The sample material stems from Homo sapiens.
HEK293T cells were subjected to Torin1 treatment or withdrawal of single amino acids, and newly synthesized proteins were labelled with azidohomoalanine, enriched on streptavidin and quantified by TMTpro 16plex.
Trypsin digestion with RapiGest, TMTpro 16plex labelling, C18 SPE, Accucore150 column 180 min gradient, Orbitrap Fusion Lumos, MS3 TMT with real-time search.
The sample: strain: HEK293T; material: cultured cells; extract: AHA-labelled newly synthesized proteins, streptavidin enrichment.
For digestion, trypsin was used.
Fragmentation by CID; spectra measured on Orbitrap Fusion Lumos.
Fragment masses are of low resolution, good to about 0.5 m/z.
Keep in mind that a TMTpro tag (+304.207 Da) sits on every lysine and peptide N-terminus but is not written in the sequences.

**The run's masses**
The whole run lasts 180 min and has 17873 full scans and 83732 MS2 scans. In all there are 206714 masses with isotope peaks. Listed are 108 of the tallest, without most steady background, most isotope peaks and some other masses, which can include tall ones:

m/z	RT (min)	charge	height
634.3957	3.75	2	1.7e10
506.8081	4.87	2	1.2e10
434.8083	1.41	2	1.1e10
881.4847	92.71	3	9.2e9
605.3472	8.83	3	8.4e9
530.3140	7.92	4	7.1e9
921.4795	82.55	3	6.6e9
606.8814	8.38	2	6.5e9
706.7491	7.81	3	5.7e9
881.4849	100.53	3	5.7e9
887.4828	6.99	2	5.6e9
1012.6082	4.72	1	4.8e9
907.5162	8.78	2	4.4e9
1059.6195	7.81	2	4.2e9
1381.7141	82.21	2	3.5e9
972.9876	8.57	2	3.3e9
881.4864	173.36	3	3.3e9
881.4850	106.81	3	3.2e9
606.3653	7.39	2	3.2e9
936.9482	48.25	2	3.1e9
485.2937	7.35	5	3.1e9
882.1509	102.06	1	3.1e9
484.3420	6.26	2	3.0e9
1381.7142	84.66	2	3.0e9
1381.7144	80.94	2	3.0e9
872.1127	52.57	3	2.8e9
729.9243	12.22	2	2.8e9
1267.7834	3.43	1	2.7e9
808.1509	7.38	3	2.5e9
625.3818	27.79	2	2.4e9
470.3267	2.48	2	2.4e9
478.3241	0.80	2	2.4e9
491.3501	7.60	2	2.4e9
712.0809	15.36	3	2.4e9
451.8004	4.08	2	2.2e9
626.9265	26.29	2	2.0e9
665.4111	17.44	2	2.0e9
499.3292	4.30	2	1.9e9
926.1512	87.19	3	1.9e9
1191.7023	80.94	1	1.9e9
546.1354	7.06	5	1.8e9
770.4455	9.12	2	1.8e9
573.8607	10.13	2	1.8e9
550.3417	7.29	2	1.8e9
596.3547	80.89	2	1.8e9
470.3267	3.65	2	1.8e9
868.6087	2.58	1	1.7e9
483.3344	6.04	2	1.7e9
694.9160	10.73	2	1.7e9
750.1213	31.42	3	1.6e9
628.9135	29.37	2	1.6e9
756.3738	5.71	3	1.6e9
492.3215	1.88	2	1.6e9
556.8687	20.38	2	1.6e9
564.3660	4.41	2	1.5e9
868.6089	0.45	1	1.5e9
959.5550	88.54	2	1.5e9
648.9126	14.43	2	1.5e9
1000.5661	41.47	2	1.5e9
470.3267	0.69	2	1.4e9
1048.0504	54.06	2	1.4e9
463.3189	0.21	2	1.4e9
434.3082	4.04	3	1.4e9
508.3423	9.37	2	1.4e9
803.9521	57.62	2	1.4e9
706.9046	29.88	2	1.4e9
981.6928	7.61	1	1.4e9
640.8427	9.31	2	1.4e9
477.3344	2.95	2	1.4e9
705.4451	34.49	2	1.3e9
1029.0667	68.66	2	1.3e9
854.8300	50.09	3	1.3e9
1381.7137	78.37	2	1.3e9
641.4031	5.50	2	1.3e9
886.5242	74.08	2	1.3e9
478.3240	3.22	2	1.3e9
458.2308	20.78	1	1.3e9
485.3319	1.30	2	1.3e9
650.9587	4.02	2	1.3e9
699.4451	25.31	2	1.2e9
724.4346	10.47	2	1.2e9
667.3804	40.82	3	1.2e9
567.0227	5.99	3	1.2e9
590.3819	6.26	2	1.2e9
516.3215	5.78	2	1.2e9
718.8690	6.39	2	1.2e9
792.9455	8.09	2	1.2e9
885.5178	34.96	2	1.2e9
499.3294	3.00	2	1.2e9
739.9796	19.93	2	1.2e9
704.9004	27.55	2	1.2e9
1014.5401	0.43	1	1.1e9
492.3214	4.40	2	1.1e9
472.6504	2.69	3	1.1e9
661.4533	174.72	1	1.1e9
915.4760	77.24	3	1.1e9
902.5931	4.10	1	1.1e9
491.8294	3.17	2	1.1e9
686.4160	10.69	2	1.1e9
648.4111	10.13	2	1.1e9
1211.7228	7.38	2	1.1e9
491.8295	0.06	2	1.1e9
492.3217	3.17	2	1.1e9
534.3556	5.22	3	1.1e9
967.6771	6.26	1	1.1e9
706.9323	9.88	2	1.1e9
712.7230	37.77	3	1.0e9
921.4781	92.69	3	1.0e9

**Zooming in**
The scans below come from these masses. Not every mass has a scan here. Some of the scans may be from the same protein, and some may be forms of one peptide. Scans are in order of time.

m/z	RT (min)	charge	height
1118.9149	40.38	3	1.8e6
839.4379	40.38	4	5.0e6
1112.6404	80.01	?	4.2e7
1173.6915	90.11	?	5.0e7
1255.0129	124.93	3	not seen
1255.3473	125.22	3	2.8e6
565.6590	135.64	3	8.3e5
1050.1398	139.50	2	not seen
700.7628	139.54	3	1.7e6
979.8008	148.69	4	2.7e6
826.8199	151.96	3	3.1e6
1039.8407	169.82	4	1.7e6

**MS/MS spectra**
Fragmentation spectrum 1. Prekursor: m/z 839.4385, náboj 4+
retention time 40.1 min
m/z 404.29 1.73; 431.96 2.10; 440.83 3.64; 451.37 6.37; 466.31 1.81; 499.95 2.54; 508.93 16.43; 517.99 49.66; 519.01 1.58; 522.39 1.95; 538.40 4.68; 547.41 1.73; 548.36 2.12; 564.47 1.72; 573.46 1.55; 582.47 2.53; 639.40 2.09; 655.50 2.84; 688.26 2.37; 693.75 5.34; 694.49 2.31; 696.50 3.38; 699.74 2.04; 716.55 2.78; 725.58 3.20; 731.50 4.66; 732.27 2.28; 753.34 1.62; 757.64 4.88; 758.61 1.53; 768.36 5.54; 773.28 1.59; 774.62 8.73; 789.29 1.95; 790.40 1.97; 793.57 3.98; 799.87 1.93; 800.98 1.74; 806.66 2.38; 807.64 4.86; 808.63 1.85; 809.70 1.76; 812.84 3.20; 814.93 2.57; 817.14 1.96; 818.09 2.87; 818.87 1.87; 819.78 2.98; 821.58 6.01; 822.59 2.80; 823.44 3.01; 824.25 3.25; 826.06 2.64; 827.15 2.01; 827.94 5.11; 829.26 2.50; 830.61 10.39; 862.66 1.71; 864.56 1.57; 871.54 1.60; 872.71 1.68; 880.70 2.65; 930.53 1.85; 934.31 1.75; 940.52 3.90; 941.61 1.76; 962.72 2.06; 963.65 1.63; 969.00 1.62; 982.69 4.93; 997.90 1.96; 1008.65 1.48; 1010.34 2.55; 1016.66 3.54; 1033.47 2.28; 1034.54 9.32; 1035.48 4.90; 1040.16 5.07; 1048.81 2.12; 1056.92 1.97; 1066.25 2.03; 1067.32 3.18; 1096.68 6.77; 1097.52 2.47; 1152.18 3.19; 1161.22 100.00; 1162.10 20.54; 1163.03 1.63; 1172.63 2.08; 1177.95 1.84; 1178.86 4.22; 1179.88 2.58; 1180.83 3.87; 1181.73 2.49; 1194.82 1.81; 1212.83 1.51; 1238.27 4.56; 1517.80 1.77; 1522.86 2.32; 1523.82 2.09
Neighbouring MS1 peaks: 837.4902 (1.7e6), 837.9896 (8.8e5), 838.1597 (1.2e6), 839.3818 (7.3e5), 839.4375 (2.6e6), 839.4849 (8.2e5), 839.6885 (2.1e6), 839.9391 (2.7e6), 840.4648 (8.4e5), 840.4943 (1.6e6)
Ions assigned:
* 451.37 = y1
* 538.40 = y2
* 639.40 = y3
* 880.70 = y6
* 1034.54 = y8
* 517.99 = y8^2+
* 1172.63 = b8
* 982.69 = b12^2+
* 1040.16 = b13^2+
* 1096.68 = b14^2+
* 1161.22 = b15^2+
* 1238.27 = b17^2+
* 1016.66 = y8-H2O
* 508.93 = y8-H2O^2+
* 1035.48 = y8 isotope
Leading candidate: LEPNLGEDDEDKDLEPGPSGTSK (confidence 99%)
From: Symplekin (SYMPK, Q92797)

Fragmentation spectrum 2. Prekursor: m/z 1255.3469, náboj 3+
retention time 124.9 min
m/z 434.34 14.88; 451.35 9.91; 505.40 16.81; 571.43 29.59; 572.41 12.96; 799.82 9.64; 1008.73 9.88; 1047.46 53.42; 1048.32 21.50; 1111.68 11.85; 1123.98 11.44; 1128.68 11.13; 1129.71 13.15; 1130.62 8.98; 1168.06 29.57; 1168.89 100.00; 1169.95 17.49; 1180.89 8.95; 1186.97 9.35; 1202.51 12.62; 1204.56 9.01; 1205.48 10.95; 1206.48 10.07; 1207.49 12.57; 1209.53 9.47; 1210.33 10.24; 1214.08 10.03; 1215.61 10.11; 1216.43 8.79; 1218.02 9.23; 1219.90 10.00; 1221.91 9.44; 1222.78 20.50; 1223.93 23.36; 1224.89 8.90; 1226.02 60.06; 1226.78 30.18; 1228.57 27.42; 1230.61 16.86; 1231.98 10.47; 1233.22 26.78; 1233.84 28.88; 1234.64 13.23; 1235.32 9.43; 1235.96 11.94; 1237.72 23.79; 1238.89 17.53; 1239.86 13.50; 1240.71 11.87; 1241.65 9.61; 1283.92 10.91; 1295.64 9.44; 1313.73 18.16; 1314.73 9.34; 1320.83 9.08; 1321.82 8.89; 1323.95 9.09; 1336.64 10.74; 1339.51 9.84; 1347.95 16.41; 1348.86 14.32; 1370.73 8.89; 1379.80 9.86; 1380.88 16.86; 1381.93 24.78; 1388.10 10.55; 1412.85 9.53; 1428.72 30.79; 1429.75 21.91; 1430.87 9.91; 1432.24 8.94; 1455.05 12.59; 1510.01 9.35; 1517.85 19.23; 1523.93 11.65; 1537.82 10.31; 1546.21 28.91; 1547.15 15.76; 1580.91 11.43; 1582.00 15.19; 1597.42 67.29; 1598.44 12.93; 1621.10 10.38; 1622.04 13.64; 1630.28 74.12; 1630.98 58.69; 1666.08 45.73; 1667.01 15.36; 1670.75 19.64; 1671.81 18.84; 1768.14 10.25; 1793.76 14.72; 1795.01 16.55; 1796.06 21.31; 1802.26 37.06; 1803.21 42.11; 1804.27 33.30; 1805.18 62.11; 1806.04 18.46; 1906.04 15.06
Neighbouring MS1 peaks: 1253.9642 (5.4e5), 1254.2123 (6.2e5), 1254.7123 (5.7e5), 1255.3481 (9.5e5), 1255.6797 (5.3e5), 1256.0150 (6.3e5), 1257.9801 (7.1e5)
Ions assigned:
* 571.43 = y5
* 1047.46 = y20^2+
* 1168.89 = y22^2+
* 1226.02 = y23^2+
* 1283.92 = y24^2+
* 1517.85 = y28^2+
* 1546.21 = y29^2+
* 1582.00 = y30^2+
* 1630.28 = y31^2+
* 1666.08 = y32^2+
* 434.34 = b1
* 1313.73 = b10
* 1428.72 = b11
* 1670.75 = b13
* 1597.42 = b28^2+
* 1580.91 = y15-H2O
* 1295.64 = b10-H2O
* 505.40 = b2 or y9^2+
* 1412.85 = y26^2+ or y13-H2O
* 572.41 = y5 isotope
* 1314.73 = b10 isotope
* 1429.75 = b11 isotope
* 1671.81 = b13 isotope
Leading candidate: EAPAGPLEEDDLEPLTLAPAPAPRPPQ(+0.98)DLIGLR (confidence 35%); else EAPAGPLEEDDLEPLTLAPAPAPRPPQDLIGLR with an M+1 precursor (confidence 10%)
Either deamidation, or the instrument picked a heavier isotope.
From: Symplekin (SYMPK, Q92797), if the peptide is right

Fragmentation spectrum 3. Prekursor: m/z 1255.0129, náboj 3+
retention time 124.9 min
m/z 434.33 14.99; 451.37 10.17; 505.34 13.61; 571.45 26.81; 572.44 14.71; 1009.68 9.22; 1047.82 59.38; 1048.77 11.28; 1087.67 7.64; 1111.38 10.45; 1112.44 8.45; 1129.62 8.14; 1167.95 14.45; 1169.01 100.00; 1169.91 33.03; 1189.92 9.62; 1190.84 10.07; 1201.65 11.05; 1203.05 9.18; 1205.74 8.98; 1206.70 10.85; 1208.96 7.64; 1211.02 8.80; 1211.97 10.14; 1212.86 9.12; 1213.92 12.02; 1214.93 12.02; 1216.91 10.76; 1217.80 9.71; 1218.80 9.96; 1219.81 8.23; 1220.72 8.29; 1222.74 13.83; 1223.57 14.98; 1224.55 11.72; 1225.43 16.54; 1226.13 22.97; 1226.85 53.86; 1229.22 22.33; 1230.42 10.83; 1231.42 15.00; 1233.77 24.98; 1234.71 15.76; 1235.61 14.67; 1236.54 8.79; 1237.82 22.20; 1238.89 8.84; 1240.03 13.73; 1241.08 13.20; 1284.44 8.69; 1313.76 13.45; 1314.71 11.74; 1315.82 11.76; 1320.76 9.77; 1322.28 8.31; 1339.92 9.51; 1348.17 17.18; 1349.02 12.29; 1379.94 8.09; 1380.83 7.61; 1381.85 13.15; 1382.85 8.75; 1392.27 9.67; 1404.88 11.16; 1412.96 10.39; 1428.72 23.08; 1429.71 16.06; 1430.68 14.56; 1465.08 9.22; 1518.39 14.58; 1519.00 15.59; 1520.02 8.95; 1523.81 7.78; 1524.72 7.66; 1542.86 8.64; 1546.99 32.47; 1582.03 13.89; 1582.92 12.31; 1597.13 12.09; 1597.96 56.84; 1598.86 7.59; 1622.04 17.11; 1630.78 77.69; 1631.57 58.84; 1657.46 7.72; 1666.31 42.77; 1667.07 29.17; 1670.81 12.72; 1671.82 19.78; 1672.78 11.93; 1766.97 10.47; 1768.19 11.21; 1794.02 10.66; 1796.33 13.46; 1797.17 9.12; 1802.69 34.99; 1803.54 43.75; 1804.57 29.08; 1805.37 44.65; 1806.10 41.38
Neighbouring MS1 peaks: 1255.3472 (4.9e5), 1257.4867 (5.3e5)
Ions assigned:
* 571.45 = y5
* 1597.96 = y15
* 1226.13 = y23^2+
* 1348.17 = y25^2+
* 434.33 = b1
* 505.34 = b2
* 1313.76 = b10
* 1428.72 = b11
* 1670.81 = b13
* 1597.13 = b28^2+
* 1315.82 = y12-NH3
* 1523.81 = b12-H2O
* 1314.71 = b10 isotope
* 1524.72 = b12-H2O isotope
* 1598.86 = y15 isotope
Leading candidate: EAPAGPLEEDDLEPLTLAPAPAPRPPQDLIGLR (confidence 90%)
From: Symplekin (SYMPK, Q92797)

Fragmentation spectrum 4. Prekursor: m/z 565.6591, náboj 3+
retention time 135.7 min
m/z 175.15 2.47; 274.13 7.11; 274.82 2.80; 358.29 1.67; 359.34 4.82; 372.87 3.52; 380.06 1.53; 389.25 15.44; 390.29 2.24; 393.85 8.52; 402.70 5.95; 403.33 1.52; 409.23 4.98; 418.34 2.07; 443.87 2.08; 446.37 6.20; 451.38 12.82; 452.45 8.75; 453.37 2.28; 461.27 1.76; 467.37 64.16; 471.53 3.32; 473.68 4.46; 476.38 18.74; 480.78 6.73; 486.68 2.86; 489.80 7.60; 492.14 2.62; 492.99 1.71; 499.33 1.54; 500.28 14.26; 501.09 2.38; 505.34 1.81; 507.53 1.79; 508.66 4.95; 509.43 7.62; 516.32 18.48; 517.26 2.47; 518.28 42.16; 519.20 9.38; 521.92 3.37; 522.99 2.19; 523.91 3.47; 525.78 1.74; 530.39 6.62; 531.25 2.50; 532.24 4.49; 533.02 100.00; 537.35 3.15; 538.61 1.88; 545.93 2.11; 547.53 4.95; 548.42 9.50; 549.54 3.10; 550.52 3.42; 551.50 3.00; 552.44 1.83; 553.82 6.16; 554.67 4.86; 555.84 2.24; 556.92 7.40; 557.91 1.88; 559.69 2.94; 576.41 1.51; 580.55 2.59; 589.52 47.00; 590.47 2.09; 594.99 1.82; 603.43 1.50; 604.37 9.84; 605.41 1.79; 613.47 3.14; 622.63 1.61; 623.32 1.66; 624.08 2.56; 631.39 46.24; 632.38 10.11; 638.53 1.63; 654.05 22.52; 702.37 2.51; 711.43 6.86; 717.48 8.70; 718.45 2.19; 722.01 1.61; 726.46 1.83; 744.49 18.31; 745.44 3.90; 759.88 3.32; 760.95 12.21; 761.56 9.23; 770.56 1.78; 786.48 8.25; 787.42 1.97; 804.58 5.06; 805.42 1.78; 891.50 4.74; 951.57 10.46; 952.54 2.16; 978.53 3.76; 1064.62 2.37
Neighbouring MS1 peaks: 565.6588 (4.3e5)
Ions assigned:
* 175.15 = y1
* 274.13 = y2
* 389.25 = y3
* 518.28 = y4
* 631.39 = y5
* 744.49 = y6
* 372.87 = y6^2+
* 891.50 = y7
* 446.37 = y7^2+
* 978.53 = y8
* 489.80 = y8^2+
* 604.37 = b3
* 717.48 = b4
* 804.58 = b5
* 951.57 = b6
* 476.38 = b6^2+
* 1064.62 = b7
* 533.02 = b7^2+
* 589.52 = b8^2+
* 654.05 = b9^2+
* 711.43 = b10^2+
* 760.95 = b11^2+
* 500.28 = y4-H2O
* 786.48 = b5-H2O
* 467.37 = b6-H2O^2+
* 390.29 = y3 isotope
* 501.09 = y4-H2O isotope
* 519.20 = y4 isotope
* 605.41 = b3 isotope
* 632.38 = y5 isotope
* 718.45 = b4 isotope
* 745.44 = y6 isotope
* 787.42 = b5-H2O isotope
* 805.42 = b5 isotope
* 952.54 = b6 isotope
Leading candidate: AEVLSFILEDVR (confidence 99%)
From: Symplekin (SYMPK, Q92797)

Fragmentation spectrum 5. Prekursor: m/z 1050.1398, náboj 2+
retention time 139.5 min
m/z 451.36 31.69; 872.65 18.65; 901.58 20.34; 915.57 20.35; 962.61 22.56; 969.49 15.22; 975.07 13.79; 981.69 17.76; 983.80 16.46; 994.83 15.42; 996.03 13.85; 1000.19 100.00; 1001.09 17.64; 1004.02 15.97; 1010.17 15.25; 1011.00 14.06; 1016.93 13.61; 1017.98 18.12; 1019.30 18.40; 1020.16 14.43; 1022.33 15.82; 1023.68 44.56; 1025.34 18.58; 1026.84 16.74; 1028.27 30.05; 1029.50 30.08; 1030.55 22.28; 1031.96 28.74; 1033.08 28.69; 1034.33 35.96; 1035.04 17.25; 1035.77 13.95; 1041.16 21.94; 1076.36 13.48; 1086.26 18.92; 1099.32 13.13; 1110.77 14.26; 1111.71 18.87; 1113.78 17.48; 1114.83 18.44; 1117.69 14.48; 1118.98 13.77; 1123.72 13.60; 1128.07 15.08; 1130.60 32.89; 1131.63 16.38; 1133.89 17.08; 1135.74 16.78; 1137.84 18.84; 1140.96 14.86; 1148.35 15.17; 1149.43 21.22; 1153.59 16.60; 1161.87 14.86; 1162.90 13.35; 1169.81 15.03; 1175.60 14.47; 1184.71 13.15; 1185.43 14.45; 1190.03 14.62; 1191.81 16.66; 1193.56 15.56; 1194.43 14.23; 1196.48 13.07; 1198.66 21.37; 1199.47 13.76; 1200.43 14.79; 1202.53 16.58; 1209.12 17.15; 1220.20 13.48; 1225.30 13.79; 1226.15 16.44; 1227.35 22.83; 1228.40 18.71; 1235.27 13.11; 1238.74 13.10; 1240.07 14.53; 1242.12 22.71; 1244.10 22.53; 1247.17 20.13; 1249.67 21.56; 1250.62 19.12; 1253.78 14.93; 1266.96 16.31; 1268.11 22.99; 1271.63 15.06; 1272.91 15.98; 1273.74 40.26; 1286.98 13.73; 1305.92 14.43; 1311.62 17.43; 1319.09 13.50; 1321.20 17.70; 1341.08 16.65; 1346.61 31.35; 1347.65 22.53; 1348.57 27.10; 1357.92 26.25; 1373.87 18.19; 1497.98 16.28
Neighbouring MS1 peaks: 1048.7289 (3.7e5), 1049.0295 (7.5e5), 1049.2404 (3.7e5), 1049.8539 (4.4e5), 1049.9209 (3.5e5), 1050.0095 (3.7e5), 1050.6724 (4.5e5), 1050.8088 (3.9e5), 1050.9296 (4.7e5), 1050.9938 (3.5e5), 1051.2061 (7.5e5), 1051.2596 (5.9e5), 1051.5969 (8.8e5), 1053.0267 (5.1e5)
Ions assigned:
* 451.36 = y1
* 969.49 = y6
* 1198.66 = y8
* 1497.98 = y11
* 901.58 = b6
* 1130.60 = b8
* 1373.87 = b10-H2O
* 1041.16 = precursor-H2O^2+
* 1131.63 = b8 isotope
* 1199.47 = y8 isotope
Leading candidate: ILASLVTQFNSGLK (confidence 90%)
From: Symplekin (SYMPK, Q92797)

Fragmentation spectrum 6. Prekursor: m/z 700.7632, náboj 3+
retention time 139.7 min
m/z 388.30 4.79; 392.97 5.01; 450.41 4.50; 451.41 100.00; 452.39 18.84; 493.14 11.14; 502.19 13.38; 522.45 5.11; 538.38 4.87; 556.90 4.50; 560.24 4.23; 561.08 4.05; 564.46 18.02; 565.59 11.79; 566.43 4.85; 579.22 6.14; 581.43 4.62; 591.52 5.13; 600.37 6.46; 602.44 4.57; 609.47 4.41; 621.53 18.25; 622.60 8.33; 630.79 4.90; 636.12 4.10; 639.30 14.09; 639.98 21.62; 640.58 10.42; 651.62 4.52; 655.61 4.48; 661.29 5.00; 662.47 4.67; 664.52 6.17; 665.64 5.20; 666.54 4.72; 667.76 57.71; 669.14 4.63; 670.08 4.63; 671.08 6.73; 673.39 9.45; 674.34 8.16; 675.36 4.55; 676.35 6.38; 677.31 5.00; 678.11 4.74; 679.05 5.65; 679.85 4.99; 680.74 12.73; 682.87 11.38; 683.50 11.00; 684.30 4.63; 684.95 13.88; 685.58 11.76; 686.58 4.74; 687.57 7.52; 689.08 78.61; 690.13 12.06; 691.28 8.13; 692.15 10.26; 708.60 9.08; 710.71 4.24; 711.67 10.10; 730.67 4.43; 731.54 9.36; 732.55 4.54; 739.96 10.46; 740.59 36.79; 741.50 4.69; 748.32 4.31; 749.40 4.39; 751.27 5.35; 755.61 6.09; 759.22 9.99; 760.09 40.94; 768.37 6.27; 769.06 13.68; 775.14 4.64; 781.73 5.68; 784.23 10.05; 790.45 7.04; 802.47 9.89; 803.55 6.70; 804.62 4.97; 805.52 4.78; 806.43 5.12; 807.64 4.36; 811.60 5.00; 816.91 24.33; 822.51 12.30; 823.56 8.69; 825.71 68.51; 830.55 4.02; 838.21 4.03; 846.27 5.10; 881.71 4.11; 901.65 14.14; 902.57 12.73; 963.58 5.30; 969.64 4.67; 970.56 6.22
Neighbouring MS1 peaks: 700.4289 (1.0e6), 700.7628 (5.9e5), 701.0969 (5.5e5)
Ions assigned:
* 451.41 = y1
* 564.46 = y2
* 621.53 = y3
* 708.60 = y4
* 822.51 = y5
* 969.64 = y6
* 602.44 = b3
* 901.65 = b6
* 502.19 = b7^2+
* 739.96 = b11^2+
* 452.39 = y1 isotope
* 622.60 = y3 isotope
Leading candidate: ILASLVTQFNSGLK with an M+1 precursor (confidence 85%); else ILASLVTQ(+0.98)FNSGLK (confidence 5%)
Either deamidation, or the instrument picked a heavier isotope.
From: Symplekin (SYMPK, Q92797)

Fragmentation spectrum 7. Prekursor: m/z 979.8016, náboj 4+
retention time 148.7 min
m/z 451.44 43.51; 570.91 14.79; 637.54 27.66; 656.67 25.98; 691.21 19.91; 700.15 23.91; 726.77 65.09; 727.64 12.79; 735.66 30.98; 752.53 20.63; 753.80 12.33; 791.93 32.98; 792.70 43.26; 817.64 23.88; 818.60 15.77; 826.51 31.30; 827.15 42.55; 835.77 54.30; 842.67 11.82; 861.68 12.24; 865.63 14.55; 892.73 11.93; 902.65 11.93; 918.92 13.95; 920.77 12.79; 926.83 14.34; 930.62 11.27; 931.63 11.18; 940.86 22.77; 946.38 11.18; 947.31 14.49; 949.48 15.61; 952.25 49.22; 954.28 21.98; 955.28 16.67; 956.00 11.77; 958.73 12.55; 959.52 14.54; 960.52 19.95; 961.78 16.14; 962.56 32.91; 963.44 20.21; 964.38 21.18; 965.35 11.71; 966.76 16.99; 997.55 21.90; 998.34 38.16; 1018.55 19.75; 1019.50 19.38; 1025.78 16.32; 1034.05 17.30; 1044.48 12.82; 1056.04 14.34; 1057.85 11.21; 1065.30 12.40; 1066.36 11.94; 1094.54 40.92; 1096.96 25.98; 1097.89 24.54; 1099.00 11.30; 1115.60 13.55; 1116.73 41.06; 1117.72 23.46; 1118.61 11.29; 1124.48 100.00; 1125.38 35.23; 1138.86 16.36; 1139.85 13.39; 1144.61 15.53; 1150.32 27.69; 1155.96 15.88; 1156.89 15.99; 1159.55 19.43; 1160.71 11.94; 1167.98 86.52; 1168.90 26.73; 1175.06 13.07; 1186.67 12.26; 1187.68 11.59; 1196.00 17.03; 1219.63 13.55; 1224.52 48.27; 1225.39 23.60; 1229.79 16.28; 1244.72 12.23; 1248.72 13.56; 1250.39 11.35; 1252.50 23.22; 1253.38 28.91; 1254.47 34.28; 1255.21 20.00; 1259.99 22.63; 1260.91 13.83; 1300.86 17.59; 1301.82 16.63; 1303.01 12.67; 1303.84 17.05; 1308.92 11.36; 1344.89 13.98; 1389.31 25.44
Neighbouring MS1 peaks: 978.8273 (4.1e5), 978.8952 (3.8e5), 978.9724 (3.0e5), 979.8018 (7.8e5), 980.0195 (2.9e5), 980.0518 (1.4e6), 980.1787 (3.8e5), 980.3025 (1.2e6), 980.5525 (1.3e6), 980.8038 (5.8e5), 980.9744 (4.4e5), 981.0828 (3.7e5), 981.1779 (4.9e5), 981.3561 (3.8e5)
Ions assigned:
* 451.44 = y1
* 637.54 = y3
* 752.53 = y4
* 865.63 = y5
* 1116.73 = y7
* 1229.79 = y8
* 1300.86 = y9
* 1124.48 = y18^2+
* 1167.98 = y19^2+
* 1224.52 = y20^2+
* 1259.99 = y21^2+
* 817.64 = b5
* 570.91 = b8^2+
* 656.67 = b10^2+
* 700.15 = b11^2+
* 735.66 = b12^2+
* 791.93 = b13^2+
* 835.77 = b14^2+
* 940.86 = b16^2+
* 997.55 = b17^2+
* 1196.00 = b21^2+
* 1252.50 = b22^2+
* 1308.92 = b23^2+
* 818.60 = b5 isotope
* 1117.72 = y7 isotope
* 1301.82 = y9 isotope
Leading candidate: LLGTQHGEGNSALSPLNPGELLIALHNIDSVK (confidence 99%)
From: Symplekin (SYMPK, Q92797)

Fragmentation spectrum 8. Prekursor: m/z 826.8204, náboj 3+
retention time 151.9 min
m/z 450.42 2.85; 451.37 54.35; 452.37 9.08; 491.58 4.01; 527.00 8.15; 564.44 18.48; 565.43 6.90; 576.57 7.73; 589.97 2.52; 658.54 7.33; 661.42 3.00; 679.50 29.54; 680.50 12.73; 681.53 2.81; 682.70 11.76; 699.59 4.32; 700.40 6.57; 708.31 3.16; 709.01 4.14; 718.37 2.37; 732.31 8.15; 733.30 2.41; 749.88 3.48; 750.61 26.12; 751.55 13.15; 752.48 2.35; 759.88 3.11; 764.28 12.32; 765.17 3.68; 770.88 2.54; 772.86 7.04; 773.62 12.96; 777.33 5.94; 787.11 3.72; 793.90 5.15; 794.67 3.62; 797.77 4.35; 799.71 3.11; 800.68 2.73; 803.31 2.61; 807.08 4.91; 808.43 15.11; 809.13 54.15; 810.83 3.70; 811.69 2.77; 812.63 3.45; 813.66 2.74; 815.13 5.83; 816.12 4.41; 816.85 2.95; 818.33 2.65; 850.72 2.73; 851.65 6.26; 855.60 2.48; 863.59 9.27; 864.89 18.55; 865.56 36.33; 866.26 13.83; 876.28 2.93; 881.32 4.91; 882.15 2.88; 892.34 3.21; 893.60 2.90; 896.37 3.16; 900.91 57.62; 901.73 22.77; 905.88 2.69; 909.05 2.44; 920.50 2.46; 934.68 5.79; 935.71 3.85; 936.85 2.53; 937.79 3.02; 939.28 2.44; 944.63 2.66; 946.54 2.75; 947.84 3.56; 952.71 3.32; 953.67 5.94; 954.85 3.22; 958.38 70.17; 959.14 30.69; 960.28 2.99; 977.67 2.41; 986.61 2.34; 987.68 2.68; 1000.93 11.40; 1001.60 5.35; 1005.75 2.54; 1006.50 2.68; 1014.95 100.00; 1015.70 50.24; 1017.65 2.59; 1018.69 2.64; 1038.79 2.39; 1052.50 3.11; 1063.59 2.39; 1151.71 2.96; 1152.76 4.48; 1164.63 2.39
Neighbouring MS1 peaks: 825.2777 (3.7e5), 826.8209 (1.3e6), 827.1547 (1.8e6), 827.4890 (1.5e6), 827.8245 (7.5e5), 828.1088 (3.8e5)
Ions assigned:
* 451.37 = y1
* 564.44 = y2
* 679.50 = y3
* 750.61 = y4
* 863.59 = y5
* 934.68 = y6
* 1063.59 = y7
* 1164.63 = y8
* 527.00 = b7^2+
* 1151.71 = b8
* 808.43 = b12^2+
* 864.89 = b13^2+
* 900.91 = b14^2+
* 958.38 = b15^2+
* 1014.95 = b16^2+
* 452.37 = y1 isotope
* 565.43 = y2 isotope
* 680.50 = y3 isotope
* 751.55 = y4 isotope
* 935.71 = y6 isotope
Leading candidate: LIHELAAVYTEAIADIK (confidence 99%)
From: Symplekin (SYMPK, Q92797)

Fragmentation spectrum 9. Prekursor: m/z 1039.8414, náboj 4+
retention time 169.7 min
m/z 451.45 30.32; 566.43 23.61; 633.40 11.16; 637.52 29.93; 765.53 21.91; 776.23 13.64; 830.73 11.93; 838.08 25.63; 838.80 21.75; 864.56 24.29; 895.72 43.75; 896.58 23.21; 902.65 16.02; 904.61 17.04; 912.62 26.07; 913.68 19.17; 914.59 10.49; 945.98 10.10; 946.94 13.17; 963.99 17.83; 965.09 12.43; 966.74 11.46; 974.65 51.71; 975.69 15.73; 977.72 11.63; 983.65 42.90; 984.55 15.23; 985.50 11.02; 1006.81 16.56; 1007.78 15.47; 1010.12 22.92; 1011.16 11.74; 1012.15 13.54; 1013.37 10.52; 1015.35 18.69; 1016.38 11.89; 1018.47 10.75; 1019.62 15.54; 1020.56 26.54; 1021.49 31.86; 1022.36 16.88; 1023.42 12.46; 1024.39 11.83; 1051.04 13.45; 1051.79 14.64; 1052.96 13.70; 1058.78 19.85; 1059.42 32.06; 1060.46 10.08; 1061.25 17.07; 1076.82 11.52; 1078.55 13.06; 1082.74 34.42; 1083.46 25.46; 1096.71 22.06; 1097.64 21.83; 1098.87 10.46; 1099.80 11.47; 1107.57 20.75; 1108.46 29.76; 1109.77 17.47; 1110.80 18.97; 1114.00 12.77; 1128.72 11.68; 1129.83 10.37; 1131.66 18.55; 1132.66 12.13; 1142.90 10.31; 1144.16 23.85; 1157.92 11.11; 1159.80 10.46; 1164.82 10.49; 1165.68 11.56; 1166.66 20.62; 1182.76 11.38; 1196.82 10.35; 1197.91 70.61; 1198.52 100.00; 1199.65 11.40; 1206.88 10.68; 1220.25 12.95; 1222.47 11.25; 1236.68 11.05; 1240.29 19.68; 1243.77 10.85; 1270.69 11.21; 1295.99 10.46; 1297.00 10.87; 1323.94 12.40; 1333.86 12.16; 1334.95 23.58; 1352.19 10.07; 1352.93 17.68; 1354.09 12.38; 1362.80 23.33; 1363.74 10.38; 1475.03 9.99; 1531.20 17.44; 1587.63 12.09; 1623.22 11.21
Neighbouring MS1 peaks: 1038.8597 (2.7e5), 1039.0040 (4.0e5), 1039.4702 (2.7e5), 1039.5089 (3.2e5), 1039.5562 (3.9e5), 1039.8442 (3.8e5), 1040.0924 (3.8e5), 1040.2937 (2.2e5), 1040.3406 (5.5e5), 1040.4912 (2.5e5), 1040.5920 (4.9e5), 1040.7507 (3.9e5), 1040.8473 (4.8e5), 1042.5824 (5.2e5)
Ions assigned:
* 451.45 = y1
* 566.43 = y2
* 637.52 = y3
* 765.53 = y4
* 912.62 = y5
* 983.65 = y6
* 1096.71 = y7
* 902.65 = b5
* 1128.72 = b7
* 838.08 = b9^2+
* 895.72 = b10^2+
* 1222.47 = b16^2+
* 1295.99 = b17^2+
* 1531.20 = b21^2+
* 1587.63 = b22^2+
* 1623.22 = b23^2+
* 1110.80 = b7-H2O
* 913.68 = y5 isotope
* 984.55 = y6 isotope
* 1129.83 = b7 isotope
Leading candidate: QVQELIINKDPTLLDNFLDEIIAFQADK (confidence 99%)
From: Symplekin (SYMPK, Q92797)

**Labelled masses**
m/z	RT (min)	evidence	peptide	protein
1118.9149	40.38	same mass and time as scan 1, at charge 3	LEPNLGEDDEDKDLEPGPSGTSK	SYMPK
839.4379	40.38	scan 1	LEPNLGEDDEDKDLEPGPSGTSK	SYMPK
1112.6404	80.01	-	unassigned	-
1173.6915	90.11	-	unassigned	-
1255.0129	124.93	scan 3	EAPAGPLEEDDLEPLTLAPAPAPRPPQDLIGLR	SYMPK
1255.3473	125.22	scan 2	EAPAGPLEEDDLEPLTLAPAPAPRPPQ(+0.98)DLIGLR (only a guess)	SYMPK, if the peptide is right
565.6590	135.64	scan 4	AEVLSFILEDVR	SYMPK
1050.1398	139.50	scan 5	ILASLVTQFNSGLK	SYMPK
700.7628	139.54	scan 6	ILASLVTQFNSGLK with an M+1 precursor	SYMPK
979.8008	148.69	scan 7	LLGTQHGEGNSALSPLNPGELLIALHNIDSVK	SYMPK
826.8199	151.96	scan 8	LIHELAAVYTEAIADIK	SYMPK
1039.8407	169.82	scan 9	QVQELIINKDPTLLDNFLDEIIAFQADK	SYMPK

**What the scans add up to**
- Scans 1, 3, 4, 5, 6, 7, 8 and 9: 7 peptides of Symplekin (SYMPK, Q92797). These scans cover residues 57-84, 362-384, 588-613, 804-820, 925-956 and 1110-1142 of its 1274 residues. Scan 2 may belong here too.